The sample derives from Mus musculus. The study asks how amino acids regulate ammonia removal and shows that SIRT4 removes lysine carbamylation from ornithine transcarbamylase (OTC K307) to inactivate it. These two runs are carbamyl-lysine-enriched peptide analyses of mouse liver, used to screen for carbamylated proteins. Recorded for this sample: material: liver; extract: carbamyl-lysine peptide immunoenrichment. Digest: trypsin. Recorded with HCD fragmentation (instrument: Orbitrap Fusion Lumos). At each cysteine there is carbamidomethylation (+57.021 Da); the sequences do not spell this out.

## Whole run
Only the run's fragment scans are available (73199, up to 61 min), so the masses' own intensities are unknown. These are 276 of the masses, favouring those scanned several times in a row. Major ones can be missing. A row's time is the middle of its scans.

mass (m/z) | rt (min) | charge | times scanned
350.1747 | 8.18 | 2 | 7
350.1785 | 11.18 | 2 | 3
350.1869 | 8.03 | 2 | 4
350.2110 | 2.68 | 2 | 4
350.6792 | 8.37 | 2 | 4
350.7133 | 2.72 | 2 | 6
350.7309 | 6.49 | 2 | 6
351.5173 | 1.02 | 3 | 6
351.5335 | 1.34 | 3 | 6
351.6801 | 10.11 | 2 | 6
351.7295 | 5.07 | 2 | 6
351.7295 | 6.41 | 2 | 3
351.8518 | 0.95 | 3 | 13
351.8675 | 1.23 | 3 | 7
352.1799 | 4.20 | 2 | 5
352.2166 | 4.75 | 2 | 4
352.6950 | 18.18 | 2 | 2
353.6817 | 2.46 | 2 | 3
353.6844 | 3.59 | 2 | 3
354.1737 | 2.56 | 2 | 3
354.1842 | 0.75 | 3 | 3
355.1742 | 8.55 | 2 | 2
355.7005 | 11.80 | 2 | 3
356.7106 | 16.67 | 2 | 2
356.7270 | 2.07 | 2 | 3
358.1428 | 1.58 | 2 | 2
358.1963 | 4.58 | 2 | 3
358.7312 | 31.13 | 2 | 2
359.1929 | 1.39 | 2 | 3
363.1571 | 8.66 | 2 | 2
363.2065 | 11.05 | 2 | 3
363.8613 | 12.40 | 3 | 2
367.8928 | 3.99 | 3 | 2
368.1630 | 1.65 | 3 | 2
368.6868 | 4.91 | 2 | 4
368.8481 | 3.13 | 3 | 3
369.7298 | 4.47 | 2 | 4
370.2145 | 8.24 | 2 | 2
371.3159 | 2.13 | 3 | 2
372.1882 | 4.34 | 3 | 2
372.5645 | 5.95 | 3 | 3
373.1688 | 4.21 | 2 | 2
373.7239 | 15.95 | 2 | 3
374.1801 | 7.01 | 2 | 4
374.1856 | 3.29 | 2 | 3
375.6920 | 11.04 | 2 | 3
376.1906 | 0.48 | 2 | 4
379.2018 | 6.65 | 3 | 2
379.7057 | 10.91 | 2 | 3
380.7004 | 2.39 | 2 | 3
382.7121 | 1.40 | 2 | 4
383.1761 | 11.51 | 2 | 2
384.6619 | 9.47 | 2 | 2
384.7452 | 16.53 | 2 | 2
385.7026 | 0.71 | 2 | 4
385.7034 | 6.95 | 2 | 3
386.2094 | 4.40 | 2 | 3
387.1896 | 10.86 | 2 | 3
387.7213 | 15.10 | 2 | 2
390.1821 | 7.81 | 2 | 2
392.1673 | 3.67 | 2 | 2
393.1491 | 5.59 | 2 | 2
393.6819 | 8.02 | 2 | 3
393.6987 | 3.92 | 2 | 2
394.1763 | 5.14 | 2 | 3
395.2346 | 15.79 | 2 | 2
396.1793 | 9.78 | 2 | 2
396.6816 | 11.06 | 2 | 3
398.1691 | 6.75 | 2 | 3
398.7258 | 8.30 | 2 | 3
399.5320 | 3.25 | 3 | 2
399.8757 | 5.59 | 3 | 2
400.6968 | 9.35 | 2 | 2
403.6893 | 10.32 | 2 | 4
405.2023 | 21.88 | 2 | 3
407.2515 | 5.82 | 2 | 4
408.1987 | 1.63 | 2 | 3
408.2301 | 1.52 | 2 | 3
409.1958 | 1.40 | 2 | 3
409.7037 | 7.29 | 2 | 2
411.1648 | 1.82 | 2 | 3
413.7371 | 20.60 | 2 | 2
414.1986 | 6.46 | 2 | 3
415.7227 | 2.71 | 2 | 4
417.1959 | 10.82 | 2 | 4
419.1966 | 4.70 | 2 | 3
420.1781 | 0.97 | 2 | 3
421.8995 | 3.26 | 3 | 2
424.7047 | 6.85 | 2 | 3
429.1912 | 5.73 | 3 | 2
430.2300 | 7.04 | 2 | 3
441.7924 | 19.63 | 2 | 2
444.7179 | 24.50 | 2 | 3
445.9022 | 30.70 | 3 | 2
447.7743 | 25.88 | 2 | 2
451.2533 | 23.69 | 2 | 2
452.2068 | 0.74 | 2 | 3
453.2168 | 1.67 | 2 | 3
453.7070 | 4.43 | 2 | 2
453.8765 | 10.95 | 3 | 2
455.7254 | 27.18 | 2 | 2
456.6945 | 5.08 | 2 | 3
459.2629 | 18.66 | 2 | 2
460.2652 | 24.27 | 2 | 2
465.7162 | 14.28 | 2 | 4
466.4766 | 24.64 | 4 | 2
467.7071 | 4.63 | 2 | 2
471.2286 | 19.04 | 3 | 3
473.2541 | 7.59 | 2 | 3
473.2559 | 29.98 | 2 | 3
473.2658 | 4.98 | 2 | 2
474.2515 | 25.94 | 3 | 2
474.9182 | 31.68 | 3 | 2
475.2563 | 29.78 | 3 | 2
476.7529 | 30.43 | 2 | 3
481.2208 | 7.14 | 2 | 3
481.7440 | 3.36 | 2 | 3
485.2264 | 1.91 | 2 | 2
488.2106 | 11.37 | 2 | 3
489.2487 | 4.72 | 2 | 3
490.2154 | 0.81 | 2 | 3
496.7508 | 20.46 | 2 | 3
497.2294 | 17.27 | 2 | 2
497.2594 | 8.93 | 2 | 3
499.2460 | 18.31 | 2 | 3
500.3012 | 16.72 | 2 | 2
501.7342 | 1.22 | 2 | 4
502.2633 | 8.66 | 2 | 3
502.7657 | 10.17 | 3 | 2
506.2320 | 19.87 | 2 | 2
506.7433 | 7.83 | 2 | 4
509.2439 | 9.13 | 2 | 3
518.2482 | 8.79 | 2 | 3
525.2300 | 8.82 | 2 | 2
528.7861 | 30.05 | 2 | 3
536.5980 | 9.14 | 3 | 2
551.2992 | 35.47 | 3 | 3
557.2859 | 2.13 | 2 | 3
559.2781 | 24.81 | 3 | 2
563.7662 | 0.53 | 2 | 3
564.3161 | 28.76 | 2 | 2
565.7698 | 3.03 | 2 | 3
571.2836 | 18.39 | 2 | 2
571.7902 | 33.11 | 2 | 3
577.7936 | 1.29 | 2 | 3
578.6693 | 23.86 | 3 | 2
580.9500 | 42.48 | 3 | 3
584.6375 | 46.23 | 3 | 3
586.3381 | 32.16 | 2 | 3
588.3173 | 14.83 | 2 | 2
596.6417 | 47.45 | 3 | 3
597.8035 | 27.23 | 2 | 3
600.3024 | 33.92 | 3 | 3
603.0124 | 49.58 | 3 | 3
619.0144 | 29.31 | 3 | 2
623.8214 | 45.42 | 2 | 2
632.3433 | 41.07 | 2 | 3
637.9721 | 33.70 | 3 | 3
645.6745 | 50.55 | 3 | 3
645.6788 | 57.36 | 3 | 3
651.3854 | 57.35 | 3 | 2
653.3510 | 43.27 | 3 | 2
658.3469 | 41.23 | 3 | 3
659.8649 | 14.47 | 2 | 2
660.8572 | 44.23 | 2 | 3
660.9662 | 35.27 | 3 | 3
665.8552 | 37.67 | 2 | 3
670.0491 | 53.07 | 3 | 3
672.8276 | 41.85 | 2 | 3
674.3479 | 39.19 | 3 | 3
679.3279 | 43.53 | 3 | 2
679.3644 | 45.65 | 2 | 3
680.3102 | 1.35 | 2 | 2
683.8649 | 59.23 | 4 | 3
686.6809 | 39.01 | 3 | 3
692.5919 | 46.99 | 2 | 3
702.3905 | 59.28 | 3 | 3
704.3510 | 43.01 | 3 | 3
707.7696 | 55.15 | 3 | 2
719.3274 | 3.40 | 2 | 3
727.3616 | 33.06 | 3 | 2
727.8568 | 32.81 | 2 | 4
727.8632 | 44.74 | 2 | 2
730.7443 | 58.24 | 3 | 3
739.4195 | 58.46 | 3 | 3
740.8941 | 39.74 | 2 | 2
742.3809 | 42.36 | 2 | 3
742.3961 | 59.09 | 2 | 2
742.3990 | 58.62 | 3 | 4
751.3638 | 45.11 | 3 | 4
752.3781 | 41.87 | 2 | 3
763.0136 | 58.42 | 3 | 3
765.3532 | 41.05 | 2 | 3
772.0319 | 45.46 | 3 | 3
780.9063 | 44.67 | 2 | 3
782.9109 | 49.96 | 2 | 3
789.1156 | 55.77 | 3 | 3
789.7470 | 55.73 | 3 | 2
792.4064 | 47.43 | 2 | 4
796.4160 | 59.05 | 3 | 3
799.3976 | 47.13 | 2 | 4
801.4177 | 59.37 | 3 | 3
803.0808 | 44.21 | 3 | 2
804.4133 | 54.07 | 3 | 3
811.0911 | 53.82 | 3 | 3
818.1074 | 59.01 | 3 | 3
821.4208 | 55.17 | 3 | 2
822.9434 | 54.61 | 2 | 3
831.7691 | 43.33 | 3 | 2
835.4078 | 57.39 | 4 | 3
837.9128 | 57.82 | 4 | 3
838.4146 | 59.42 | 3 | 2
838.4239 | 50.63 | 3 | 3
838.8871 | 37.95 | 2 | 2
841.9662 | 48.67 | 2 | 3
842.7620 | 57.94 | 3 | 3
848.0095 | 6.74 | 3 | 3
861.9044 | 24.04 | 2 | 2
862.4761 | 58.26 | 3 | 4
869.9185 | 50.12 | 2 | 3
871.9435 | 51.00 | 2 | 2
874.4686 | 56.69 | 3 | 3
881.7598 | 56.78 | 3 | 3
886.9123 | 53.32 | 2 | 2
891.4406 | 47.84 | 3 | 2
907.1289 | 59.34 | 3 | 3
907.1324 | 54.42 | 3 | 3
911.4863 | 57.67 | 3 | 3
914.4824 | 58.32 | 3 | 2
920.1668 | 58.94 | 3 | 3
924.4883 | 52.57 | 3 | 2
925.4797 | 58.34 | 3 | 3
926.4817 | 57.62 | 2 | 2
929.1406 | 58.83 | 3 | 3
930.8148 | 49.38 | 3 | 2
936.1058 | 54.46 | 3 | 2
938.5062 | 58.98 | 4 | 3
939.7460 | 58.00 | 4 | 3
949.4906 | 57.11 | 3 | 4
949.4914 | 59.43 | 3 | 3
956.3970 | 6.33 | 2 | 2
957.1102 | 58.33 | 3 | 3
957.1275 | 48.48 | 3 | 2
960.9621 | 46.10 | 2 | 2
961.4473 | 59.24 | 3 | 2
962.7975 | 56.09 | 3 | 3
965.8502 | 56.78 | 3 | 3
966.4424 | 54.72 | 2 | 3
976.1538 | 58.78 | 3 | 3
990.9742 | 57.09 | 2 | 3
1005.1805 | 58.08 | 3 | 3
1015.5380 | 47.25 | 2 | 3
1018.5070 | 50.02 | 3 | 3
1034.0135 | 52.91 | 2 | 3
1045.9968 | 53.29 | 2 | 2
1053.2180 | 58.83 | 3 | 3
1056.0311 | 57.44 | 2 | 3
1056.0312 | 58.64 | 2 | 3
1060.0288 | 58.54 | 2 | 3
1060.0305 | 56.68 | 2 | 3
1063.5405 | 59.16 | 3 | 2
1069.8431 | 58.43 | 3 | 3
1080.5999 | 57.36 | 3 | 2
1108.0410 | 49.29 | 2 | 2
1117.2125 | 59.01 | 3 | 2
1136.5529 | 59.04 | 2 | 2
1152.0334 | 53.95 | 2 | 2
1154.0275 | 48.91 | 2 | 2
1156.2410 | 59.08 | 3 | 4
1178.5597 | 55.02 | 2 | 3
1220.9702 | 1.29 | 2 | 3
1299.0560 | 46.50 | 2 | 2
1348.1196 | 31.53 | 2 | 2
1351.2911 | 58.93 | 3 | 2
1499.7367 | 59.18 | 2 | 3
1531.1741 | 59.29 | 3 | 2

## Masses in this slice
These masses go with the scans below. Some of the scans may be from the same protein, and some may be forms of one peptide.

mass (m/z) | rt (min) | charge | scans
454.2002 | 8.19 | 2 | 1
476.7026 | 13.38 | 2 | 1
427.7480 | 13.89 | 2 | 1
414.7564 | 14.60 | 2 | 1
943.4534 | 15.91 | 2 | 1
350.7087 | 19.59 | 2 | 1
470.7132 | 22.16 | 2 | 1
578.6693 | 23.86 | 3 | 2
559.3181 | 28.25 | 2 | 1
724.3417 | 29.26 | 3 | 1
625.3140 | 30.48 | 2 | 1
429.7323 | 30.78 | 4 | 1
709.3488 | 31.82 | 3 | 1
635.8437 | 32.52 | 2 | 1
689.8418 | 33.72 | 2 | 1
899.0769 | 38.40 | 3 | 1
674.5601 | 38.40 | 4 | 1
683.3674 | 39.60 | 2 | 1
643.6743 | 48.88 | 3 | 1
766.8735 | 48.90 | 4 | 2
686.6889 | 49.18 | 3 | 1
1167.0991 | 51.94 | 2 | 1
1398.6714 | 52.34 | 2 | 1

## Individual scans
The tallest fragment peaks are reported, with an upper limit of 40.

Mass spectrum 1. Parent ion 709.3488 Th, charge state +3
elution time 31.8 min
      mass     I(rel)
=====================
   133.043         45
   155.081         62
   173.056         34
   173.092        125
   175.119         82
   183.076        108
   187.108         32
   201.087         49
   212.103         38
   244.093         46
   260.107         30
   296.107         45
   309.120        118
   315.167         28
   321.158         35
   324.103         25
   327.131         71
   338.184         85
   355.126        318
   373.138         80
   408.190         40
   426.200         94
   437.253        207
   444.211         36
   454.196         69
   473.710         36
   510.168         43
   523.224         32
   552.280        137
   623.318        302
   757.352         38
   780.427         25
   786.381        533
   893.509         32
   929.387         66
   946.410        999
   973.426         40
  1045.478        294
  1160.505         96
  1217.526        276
Proposed peptide: GDVEAAPEETRALYREYR at M+1 - 55%
Protein: ATP-dependent DNA helicase Q4 (Recql4, Q75NR7), if the peptide is right
Peak assignments:
173.056 → b2+
175.119 → y1+
321.158 → y2-NH3+
338.184 → y2+
454.196 → b5-H2O+
623.318 → y4+
786.381 → y5+

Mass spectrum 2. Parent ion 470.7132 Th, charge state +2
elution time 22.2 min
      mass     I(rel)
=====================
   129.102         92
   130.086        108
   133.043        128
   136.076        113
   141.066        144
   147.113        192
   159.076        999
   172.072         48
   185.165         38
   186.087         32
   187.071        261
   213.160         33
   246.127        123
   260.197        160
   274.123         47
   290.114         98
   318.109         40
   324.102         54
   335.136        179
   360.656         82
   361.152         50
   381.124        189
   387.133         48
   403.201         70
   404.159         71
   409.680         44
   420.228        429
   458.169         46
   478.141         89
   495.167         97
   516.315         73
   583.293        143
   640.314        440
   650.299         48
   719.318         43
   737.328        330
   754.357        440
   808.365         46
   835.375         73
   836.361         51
Proposed peptide: DANGYCIK - 99%
Protein: Long-chain fatty acid transport protein 2 (Slc27a2, O35488)
Peak assignments:
129.102 → y1-H2O+
130.086 → y1-NH3+
133.043 → imm. C(cam)
136.076 → imm. Y
147.113 → y1+
159.076 → a2+
172.072 → NG internal
186.087 → AN internal
187.071 → b2+
246.127 → CI-CO internal
260.197 → y2+
274.123 → CI internal
324.102 → YC internal
335.136 → NGY internal
381.124 → GYC internal
403.201 → y3-NH3+
420.228 → y3+
495.167 → NGYC internal
583.293 → y4+
640.314 → y5+
737.328 → y6-NH3+
754.357 → y6+
808.365 → y7-NH3+

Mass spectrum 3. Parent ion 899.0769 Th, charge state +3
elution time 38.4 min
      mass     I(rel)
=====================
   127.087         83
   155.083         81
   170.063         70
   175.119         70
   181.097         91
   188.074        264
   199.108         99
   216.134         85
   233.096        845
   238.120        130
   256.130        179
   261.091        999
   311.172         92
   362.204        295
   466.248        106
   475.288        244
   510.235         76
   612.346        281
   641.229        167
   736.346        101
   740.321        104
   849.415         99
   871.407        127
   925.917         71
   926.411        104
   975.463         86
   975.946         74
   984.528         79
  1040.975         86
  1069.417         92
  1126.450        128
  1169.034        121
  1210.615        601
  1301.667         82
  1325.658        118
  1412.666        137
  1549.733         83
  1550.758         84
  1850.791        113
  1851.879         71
Proposed peptide: MEVGPTMVGDEHSDPELMQHLGASK - 99%
Protein: GTP cyclohydrolase 1 feedback regulatory protein (Gchfr, P99025)
Peak assignments:
127.087 → GP-CO internal
155.083 → GP internal
181.097 → PT-H2O internal
199.108 → PT internal
216.134 → y2-H2O+
233.096 → a2+
238.120 → GPT-H2O internal
256.130 → GPT internal
261.091 → b2+
362.204 → y4+
475.288 → y5+
612.346 → y6+
736.346 → PELMQH internal
925.917 → y17++
926.411 → y17++ 13C
975.463 → y18++
984.528 → y9+
1040.975 → y19++
1210.615 → y11+
1325.658 → y12+
1412.666 → y13+
1549.733 → y14+

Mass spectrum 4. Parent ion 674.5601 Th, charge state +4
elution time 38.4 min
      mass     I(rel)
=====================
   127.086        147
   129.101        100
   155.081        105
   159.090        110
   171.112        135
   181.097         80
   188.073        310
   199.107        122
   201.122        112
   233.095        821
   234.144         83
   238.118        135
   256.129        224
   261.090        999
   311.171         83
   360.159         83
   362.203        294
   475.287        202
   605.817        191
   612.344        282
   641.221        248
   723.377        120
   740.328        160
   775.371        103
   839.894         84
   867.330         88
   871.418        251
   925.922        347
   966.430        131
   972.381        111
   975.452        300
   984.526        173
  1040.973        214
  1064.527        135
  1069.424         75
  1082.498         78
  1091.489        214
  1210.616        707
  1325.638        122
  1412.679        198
The same neutral mass as scan 3, at another charge and at about the same time. Shared peaks include scan 3's y6+, y9+, y11+, y12+, y13+, y17++, y18++ and y19++.
Proposed peptide: MEVGPTMVGDEHSDPELMQHLGASK - 99%
Protein: GTP cyclohydrolase 1 feedback regulatory protein (Gchfr, P99025)
Peak assignments:
127.086 → GP-CO internal
129.101 → y1-H2O+
155.081 → GP internal
171.112 → LG internal
181.097 → PT-H2O internal
199.107 → PT internal
233.095 → a2+
234.144 → y2+
238.118 → GPT-H2O internal
256.129 → GPT internal
261.090 → b2+
360.159 → b3+
362.203 → y4+
475.287 → y5+
605.817 → y11++
612.344 → y6+
723.377 → y7-NH3+
775.371 → y14++
839.894 → y15++
925.922 → y17++
975.452 → y18++
984.526 → y9+
1040.973 → y19++
1082.498 → y20-H2O++
1091.489 → y20++
1210.616 → y11+
1325.638 → y12+
1412.679 → y13+

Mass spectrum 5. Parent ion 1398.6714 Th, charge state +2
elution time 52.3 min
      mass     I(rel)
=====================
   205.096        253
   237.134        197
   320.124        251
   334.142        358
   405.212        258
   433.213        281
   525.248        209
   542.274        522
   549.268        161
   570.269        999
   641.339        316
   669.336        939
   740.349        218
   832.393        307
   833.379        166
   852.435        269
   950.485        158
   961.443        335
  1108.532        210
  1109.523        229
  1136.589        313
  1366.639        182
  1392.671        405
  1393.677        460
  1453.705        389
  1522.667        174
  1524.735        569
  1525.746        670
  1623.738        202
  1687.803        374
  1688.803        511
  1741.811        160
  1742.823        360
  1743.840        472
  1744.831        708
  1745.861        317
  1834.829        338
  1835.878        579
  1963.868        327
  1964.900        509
Proposed peptide: FGDIHVYEFYASTEGNIGFVNYPR at M+1 - 90%
Protein: Long-chain fatty acid transport protein 2 (Slc27a2, O35488)
Peak assignments:
205.096 → b2+
320.124 → b3+
405.212 → a4+
433.213 → b4+
542.274 → a5+
549.268 → y4+
570.269 → b5+
641.339 → a6+
669.336 → b6+
832.393 → b7+
852.435 → y7+
961.443 → b8+
1136.589 → y10+
1453.705 → y13+
1524.735 → y14+
1525.746 → y14+ 13C
1687.803 → y15+
1688.803 → y15+ 13C

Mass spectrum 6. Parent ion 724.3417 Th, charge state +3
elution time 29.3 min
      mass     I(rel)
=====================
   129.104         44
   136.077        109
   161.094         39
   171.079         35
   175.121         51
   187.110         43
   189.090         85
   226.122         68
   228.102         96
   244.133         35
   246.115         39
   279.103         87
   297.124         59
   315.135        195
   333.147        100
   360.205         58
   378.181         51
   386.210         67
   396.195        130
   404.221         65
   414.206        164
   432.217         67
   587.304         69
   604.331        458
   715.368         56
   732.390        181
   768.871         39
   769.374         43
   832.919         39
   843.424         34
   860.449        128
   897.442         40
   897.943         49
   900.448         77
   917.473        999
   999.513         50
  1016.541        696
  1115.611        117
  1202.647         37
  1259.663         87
Proposed peptide: YDVEKDEPVRDANGYCIK - 60%
Protein: Long-chain fatty acid transport protein 2 (Slc27a2, O35488), if the peptide is right
Peak assignments:
129.104 → y1-H2O+
136.077 → imm. Y
279.103 → b2+
768.871 → y13++
769.374 → y13++ 13C
832.919 → y14++
897.442 → y15++
897.943 → y15++ 13C

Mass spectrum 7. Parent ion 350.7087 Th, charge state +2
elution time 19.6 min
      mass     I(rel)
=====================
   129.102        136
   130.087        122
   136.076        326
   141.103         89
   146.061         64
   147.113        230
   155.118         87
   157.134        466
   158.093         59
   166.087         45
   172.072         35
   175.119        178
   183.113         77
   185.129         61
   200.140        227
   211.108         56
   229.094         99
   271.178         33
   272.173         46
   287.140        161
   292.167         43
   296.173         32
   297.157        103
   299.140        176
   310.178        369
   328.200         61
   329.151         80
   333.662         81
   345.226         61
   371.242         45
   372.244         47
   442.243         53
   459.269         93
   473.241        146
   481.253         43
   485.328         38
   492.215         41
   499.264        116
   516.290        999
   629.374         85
Proposed peptide: ALGNGLR - 99%
Protein: Long-chain fatty acid transport protein 2 (Slc27a2, O35488) (or a close relative)
Peak assignments:
157.134 → a2+
158.093 → y1-NH3+
172.072 → GN internal
175.119 → y1+
185.129 → b2+
229.094 → GNG internal
271.178 → y2-NH3+
328.200 → y3-NH3+
345.226 → y3+
442.243 → y4-NH3+
459.269 → y4+
499.264 → y5-NH3+
516.290 → y5+
629.374 → y6+

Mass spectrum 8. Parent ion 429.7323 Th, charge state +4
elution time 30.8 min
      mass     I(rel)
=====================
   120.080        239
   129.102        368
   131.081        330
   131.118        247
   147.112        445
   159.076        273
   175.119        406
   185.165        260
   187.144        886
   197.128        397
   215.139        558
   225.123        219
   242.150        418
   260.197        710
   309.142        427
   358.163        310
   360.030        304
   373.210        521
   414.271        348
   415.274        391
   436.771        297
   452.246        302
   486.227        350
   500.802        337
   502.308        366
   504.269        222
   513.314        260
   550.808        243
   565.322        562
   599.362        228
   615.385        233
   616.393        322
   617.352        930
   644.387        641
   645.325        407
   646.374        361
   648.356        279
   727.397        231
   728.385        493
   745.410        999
Proposed peptide: unknown

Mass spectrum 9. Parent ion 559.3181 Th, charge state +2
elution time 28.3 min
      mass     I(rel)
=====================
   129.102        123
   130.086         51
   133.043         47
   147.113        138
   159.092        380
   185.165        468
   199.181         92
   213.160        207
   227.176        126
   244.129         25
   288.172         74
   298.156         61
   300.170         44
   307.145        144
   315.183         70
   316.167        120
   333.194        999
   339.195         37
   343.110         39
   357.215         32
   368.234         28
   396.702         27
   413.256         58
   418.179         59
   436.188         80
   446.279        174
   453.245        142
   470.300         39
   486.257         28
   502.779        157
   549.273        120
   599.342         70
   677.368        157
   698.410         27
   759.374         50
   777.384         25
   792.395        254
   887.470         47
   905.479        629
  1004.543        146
Proposed peptide: IVLDKLECK - 99%
Protein: GTP cyclohydrolase 1 feedback regulatory protein (Gchfr, P99025)
Peak assignments:
129.102 → y1-H2O+
130.086 → y1-NH3+
133.043 → imm. C(cam)
147.113 → y1+
185.165 → a2+
213.160 → b2+
244.129 → DK internal
307.145 → y2+
357.215 → LDK internal
396.702 → y6++
418.179 → y3-H2O+
436.188 → y3+
453.245 → y7++
470.300 → LDKL internal
486.257 → DKLE internal
502.779 → y8++
549.273 → y4+
677.368 → y5+
792.395 → y6+
887.470 → y7-H2O+
905.479 → y7+
1004.543 → y8+

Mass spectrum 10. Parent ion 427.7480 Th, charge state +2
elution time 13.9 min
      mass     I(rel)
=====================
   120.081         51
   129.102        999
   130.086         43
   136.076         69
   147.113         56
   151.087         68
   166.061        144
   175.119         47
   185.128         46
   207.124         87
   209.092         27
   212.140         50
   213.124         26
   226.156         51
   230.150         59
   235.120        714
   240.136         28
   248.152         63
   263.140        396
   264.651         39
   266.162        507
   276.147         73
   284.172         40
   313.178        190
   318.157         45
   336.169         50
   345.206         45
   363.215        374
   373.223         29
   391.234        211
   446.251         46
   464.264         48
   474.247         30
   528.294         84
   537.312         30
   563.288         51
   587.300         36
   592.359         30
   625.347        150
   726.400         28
Proposed peptide: KTPHKPF - 99%
Protein: Long-chain fatty acid transport protein 2 (Slc27a2, O35488)
Peak assignments:
120.081 → imm. F
212.140 → b2-H2O+
213.124 → b2-NH3+
230.150 → b2+
263.140 → y2+
264.651 → y4++
313.178 → y5++
318.157 → TPH-H2O internal
336.169 → TPH internal
345.206 → b6++
363.215 → PHK internal
373.223 → y3-H2O+
391.234 → y3+
446.251 → b4-H2O+
464.264 → b4+
528.294 → y4+
592.359 → b5+
625.347 → y5+
726.400 → y6+

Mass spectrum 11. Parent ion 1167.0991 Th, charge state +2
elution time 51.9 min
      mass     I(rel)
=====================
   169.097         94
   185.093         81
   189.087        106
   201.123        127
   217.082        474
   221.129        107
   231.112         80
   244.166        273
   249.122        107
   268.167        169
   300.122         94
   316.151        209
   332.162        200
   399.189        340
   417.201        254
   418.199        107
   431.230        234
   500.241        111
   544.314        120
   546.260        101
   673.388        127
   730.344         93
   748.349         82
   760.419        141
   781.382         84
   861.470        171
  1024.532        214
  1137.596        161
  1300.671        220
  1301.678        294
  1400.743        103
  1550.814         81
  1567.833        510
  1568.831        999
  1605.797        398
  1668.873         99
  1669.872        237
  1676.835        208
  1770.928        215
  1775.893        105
Proposed peptide: SEVTFTTPAVYIYTSGTTGLPK - 99%
Protein: Long-chain fatty acid transport protein 2 (Slc27a2, O35488)
Peak assignments:
169.097 → PA internal
189.087 → a2+
201.123 → VT internal
217.082 → b2+
221.129 → TF-CO internal
231.112 → TF-H2O internal
244.166 → y2+
249.122 → TF internal
268.167 → PAV internal
316.151 → b3+
399.189 → b4-H2O+
417.201 → b4+
431.230 → PAVY internal
544.314 → PAVYI internal
546.260 → b5-H2O+
673.388 → y7+
748.349 → b7-H2O+
760.419 → y8+
861.470 → y9+
1024.532 → y10+
1300.671 → y12+
1301.678 → y12+ 13C
1550.814 → y15-NH3+
1567.833 → y15+
1668.873 → y16+

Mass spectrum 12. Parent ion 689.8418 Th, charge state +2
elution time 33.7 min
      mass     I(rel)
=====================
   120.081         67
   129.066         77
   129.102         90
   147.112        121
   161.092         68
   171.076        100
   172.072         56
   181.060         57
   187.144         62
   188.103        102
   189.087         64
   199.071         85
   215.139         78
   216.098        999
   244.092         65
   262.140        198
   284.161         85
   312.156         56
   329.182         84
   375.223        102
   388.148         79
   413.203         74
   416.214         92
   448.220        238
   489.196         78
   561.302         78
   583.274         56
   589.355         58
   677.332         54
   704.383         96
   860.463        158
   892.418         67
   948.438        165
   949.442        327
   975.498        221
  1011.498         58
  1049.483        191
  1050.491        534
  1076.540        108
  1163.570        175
Proposed peptide: TSNTN(+0.98)GVDTILDK - 99%
Protein: Long-chain fatty acid transport protein 2 (Slc27a2, O35488)
Peak assignments:
129.102 → y1-H2O+
147.112 → y1+
161.092 → a2+
171.076 → b2-H2O+
189.087 → b2+
262.140 → y2+
375.223 → y3+
388.148 → NTN(+0.98)G internal
589.355 → y5+
704.383 → y6+
860.463 → y8+
975.498 → y9+
1076.540 → y10+

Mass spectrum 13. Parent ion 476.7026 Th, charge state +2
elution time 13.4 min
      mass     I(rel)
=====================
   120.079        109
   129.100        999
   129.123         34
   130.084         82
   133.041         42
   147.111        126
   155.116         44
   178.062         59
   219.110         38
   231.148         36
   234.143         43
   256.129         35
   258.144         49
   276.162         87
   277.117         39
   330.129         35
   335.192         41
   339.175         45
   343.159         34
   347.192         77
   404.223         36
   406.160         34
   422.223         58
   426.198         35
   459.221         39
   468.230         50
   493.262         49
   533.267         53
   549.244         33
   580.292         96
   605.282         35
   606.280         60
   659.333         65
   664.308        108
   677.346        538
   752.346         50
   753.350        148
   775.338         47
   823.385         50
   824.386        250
Proposed peptide: CQMEQTR - 90%
Protein: Low affinity immunoglobulin gamma Fc region receptor II (Fcgr2, P08101) (or a close relative)
Peak assignments:
133.041 → a1+
276.162 → y2+
404.223 → y3+
533.267 → y4+
664.308 → y5+
775.338 → y6-NH3+
Probable co-eluting peptide: KAFEEAEK/2 at m/z 476.24, with y1+ 147.111, y3+ 347.192, y5+ 605.282, y6+ 752.346, y7+ 823.385

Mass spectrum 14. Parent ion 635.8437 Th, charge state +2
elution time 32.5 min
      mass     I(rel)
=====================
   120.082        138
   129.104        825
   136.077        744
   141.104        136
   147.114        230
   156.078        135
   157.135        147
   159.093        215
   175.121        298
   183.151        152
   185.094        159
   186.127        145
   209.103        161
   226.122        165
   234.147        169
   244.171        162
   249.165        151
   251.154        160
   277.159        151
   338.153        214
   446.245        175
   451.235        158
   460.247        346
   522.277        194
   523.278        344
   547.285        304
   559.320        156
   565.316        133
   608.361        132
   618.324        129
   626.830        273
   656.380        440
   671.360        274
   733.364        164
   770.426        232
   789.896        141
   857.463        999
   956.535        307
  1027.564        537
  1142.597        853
Proposed peptide: KDAVSVFYVSR - 99%
Protein: Long-chain fatty acid transport protein 2 (Slc27a2, O35488)
Peak assignments:
120.082 → imm. F
136.077 → imm. Y
175.121 → y1+
226.122 → b2-H2O+
671.360 → y5+
770.426 → y6+
857.463 → y7+
956.535 → y8+
1027.564 → y9+
1142.597 → y10+

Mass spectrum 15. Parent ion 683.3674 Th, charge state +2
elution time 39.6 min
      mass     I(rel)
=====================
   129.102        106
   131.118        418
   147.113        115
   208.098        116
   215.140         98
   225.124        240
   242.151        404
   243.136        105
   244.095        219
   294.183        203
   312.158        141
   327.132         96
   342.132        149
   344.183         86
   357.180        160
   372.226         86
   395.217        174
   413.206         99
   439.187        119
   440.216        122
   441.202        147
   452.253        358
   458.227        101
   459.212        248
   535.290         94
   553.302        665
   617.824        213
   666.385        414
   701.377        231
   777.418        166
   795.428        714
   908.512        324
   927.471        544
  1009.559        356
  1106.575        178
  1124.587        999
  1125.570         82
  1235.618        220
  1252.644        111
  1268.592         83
Proposed peptide: IQDTIEITGTFK - 99%
Protein: Long-chain fatty acid transport protein 2 (Slc27a2, O35488)
Peak assignments:
129.102 → y1-H2O+
147.113 → y1+
215.140 → TI internal
225.124 → b2-NH3+
242.151 → b2+
243.136 → IE internal
244.095 → QD internal
294.183 → y2+
344.183 → TIE internal
357.180 → b3+
440.216 → b4-H2O+
441.202 → b4-NH3+
452.253 → y4+
458.227 → b4+
459.212 → DTIE internal
535.290 → y5-H2O+
553.302 → y5+
617.824 → y11-H2O++
666.385 → y6+
777.418 → y7-H2O+
795.428 → y7+
908.512 → y8+
1009.559 → y9+
1106.575 → y10-H2O+
1124.587 → y10+
1235.618 → y11-NH3+
1252.644 → y11+

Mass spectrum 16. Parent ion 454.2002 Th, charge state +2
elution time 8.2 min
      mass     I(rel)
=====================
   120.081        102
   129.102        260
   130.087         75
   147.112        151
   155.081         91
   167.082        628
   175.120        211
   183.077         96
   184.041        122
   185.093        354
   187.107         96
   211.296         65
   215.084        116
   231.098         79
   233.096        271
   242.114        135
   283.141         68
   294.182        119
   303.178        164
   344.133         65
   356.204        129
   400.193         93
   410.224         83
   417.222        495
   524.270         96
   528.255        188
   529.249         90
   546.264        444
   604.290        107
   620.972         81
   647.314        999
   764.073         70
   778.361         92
Proposed peptide: EMTENQR - 99%
Protein: Macrophage scavenger receptor types I and II (Msr1, P30204)
Peak assignments:
175.120 → y1+
231.098 → TE internal
233.096 → a2+
303.178 → y2+
344.133 → b3-H2O+
400.193 → y3-NH3+
417.222 → y3+
528.255 → y4-H2O+
546.264 → y4+
647.314 → y5+
778.361 → y6+

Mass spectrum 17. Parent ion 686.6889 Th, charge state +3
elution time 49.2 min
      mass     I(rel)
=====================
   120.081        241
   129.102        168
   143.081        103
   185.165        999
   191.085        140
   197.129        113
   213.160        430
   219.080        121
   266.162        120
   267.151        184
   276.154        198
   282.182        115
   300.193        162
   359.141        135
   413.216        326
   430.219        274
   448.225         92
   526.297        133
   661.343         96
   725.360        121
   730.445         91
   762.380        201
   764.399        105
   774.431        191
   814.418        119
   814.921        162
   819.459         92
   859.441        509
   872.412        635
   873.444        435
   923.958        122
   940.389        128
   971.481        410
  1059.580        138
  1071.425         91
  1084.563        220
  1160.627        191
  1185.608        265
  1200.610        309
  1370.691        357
Proposed peptide: VLSMTGVGQTLVWCLHKE - 99%
Protein: GTP cyclohydrolase 1 feedback regulatory protein (Gchfr, P99025)
Peak assignments:
185.165 → a2+
191.085 → SM-CO internal
213.160 → b2+
219.080 → SM internal
266.162 → HK internal
276.154 → y2+
282.182 → b3-H2O+
300.193 → b3+
413.216 → y3+
526.297 → y4+
814.418 → y14++
814.921 → y14++ 13C
872.412 → y6+
873.444 → b9+
971.481 → y7+
1084.563 → y8+
1185.608 → y9+
1370.691 → y11+

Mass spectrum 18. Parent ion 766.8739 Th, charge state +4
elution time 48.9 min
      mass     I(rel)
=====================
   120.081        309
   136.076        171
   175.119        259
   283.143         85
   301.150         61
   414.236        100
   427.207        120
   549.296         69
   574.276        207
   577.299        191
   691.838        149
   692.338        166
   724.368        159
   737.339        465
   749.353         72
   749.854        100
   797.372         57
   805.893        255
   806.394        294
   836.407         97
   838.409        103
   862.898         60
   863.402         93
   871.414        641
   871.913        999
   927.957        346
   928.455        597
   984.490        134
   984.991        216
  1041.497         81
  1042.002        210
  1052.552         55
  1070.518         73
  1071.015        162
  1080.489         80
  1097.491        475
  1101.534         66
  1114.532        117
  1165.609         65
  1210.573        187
Proposed peptide: KGDIYFNSGDLLMIDRENFVYFHDR - 99%
Protein: Long-chain fatty acid transport protein 2 (Slc27a2, O35488)
Peak assignments:
120.081 → imm. F
136.076 → imm. Y
175.119 → y1+
283.143 → b3-H2O+
301.150 → b3+
414.236 → b4+
427.207 → y3+
574.276 → y4+
577.299 → b5+
691.838 → y10++
692.338 → y10++ 13C
724.368 → b6+
737.339 → y5+
749.353 → y11++
749.854 → y11++ 13C
797.372 → y12-NH3++
805.893 → y12++
806.394 → y12++ 13C
836.407 → y6+
838.409 → b7+
862.898 → y13-NH3++
863.402 → y13-NH3++ 13C
871.414 → y13++
871.913 → y13++ 13C
927.957 → y14++
928.455 → y14++ 13C
984.490 → b17++
984.991 → b17++ 13C
1041.497 → b18++
1042.002 → y16++
1070.518 → y17++
1071.015 → y17++ 13C
1080.489 → y8-NH3+
1097.491 → b10+
1210.573 → b11+

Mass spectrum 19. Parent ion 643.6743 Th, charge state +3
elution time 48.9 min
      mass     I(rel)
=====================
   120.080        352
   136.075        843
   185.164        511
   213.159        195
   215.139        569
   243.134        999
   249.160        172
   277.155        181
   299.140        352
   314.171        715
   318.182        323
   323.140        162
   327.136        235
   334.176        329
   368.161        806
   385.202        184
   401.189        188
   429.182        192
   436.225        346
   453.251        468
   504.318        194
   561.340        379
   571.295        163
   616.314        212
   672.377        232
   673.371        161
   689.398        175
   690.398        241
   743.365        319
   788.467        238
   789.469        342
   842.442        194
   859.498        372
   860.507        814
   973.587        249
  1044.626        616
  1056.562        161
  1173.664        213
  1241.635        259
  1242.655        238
Against scan 17, the neutral mass is about 129.04 Da lighter. Recurring here: that scan's b2+. Moved by the same mass: scan 17's y6+ to 743.365 (y5+ here), y7+ to 842.442 (y6+ here), y9+ to 1056.562 (y8+ here), y11+ to 1241.635 (y10+ here).
Proposed peptide: VLSMTGVGQTLVWCLHK - 90%
Protein: GTP cyclohydrolase 1 feedback regulatory protein (Gchfr, P99025)
Peak assignments:
185.164 → a2+
213.159 → b2+
571.295 → b6-H2O+
743.365 → y5+
842.442 → y6+
1056.562 → y8+
1241.635 → y10+

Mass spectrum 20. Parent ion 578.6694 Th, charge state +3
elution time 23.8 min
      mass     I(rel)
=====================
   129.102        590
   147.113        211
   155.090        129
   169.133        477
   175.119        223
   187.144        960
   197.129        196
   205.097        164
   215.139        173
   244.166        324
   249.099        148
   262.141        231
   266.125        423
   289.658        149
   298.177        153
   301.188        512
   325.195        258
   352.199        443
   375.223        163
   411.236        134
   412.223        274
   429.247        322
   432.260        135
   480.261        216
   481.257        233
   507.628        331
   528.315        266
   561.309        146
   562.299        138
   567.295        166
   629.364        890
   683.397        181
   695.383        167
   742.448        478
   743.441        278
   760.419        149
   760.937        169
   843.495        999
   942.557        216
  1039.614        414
Proposed peptide: TLHQSKPVTITVQGPK - 99%
Protein: Low affinity immunoglobulin gamma Fc region receptor II (Fcgr2, P08101)
Peak assignments:
129.102 → y1-H2O+
147.113 → y1+
187.144 → a2+
197.129 → b2-H2O+
215.139 → b2+
244.166 → y2+
266.125 → HQ internal
298.177 → PVT internal
301.188 → y3+
352.199 → b3+
411.236 → y4-H2O+
412.223 → y4-NH3+
429.247 → y4+
480.261 → b4+
528.315 → y5+
567.295 → b5+
629.364 → y6+
683.397 → y13-NH3++
695.383 → b6+
742.448 → y7+
843.495 → y8+
942.557 → y9+
1039.614 → y10+

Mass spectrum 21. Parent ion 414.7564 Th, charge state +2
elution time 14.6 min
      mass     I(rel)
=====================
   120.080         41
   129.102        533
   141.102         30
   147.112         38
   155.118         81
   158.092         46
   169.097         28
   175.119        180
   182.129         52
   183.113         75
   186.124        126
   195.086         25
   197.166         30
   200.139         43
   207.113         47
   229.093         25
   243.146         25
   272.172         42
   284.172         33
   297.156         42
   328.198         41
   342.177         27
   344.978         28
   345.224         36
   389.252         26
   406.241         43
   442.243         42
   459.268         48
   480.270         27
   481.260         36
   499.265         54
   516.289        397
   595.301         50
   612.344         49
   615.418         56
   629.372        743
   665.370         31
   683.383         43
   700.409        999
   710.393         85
Relative to scan 7, this peptide measures about 128.10 Da heavier. The peaks in common include that scan's y1+, y3+, y4+, y5+ and y6+.
Proposed peptide: KALGNGLR - 99%
Protein: Long-chain fatty acid transport protein 2 (Slc27a2, O35488)
Peak assignments:
158.092 → y1-NH3+
175.119 → y1+
182.129 → b2-H2O+
183.113 → b2-NH3+
200.139 → b2+
229.093 → GNG internal
328.198 → y3-NH3+
342.177 → LGNG internal
345.224 → y3+
406.241 → precursor-NH3++
442.243 → y4-NH3+
459.268 → y4+
499.265 → y5-NH3+
516.289 → y5+
612.344 → y6-NH3+
629.372 → y6+
683.383 → y7-NH3+
700.409 → y7+

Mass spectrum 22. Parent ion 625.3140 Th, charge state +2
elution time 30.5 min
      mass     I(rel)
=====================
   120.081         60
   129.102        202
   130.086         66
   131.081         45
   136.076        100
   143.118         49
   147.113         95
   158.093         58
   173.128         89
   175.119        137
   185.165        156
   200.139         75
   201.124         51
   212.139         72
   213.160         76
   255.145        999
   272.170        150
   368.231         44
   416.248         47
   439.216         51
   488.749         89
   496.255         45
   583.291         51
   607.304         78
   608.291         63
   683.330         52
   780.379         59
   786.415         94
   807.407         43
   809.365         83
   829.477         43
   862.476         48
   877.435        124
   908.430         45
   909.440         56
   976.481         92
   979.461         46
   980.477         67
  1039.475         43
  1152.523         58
Proposed peptide: QMLPPPPCPGR - 80%
Protein: SHC-transforming protein 1 (Shc1, P98083), if the peptide is right
Peak assignments:
158.093 → y1-NH3+
175.119 → y1+
439.216 → y8++
683.330 → y6+
780.379 → y7+
877.435 → y8+

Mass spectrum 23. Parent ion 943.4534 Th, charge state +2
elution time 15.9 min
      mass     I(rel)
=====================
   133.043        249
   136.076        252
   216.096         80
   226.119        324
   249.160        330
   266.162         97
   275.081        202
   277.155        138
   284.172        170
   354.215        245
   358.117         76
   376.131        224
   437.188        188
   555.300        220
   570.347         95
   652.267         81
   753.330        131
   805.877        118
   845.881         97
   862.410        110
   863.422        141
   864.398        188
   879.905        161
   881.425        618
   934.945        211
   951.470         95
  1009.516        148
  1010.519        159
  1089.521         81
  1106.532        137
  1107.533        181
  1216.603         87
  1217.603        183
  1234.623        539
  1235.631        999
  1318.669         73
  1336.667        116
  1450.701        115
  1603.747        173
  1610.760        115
Proposed peptide: YLCNTPQKPNDRDHK - 99%
Protein: Long-chain fatty acid transport protein 2 (Slc27a2, O35488)
Peak assignments:
133.043 → imm. C(cam)
136.076 → imm. Y
216.096 → NT internal
226.119 → PQ internal
249.160 → a2+
266.162 → y2-H2O+
275.081 → CN internal
277.155 → b2+
284.172 → y2+
354.215 → PQK internal
358.117 → CNT-H2O internal
376.131 → CNT internal
437.188 → b3+
555.300 → y4+
652.267 → b5+
863.422 → y7-H2O+
864.398 → y7-NH3+
881.425 → y7+
934.945 → precursor-NH3++
1009.516 → y8+
1010.519 → y8+ 13C
1216.603 → y10-H2O+
1217.603 → y10-NH3+
1234.623 → y10+
1318.669 → y11-NH3+

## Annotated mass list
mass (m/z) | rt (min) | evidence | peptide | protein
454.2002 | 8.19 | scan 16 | EMTENQR | Msr1
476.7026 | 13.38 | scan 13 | CQMEQTR | Fcgr2 (or a close relative)
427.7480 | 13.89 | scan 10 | KTPHKPF | Slc27a2
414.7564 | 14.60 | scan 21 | KALGNGLR | Slc27a2
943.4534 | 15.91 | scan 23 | YLCNTPQKPNDRDHK | Slc27a2
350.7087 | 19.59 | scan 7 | ALGNGLR | Slc27a2 (or a close relative)
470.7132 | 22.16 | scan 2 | DANGYCIK | Slc27a2
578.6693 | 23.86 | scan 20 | TLHQSKPVTITVQGPK | Fcgr2
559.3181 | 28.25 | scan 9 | IVLDKLECK | Gchfr
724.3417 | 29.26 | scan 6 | YDVEKDEPVRDANGYCIK (uncertain) | Slc27a2, if the peptide is right
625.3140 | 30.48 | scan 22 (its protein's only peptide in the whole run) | QMLPPPPCPGR (uncertain) | Shc1, if the peptide is right (rests on one peptide)
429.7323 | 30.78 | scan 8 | unassigned | -
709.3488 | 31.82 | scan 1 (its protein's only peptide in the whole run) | GDVEAAPEETRALYREYR at M+1 (uncertain) | Recql4, if the peptide is right (rests on one peptide)
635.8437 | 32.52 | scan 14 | KDAVSVFYVSR | Slc27a2
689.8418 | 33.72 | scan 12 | TSNTN(+0.98)GVDTILDK | Slc27a2
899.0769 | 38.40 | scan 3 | MEVGPTMVGDEHSDPELMQHLGASK | Gchfr
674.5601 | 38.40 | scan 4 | MEVGPTMVGDEHSDPELMQHLGASK | Gchfr
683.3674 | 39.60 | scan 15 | IQDTIEITGTFK | Slc27a2
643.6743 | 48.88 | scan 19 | VLSMTGVGQTLVWCLHK | Gchfr
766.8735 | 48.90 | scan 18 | KGDIYFNSGDLLMIDRENFVYFHDR | Slc27a2
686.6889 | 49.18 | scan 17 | VLSMTGVGQTLVWCLHKE | Gchfr
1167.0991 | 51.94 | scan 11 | SEVTFTTPAVYIYTSGTTGLPK | Slc27a2
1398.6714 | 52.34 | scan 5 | FGDIHVYEFYASTEGNIGFVNYPR at M+1 | Slc27a2

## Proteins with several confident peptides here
- Scans 2, 5, 7, 10, 11, 12, 14, 15, 18, 21 and 23: 11 peptides of Long-chain fatty acid transport protein 2 (Slc27a2, O35488). These scans cover residues 65-71, 174-197, 212-233, 318-332, 335-342, 353-376, 409-416, 456-480 and 561-572 of its 620 residues. 1 of the peptides could also come from a close relative. Scan 6 may belong here too.
- Scans 3, 4, 9, 17 and 19: 4 peptides of GTP cyclohydrolase 1 feedback regulatory protein (Gchfr, P99025). These scans cover residues 12-36, 55-63 and 67-84 of its 84 residues.
- Scans 13 and 20: 2 peptides of Low affinity immunoglobulin gamma Fc region receptor II (Fcgr2, P08101). These scans cover residues 99-105 and 189-204 of its 330 residues. 1 of the peptides could also come from a close relative.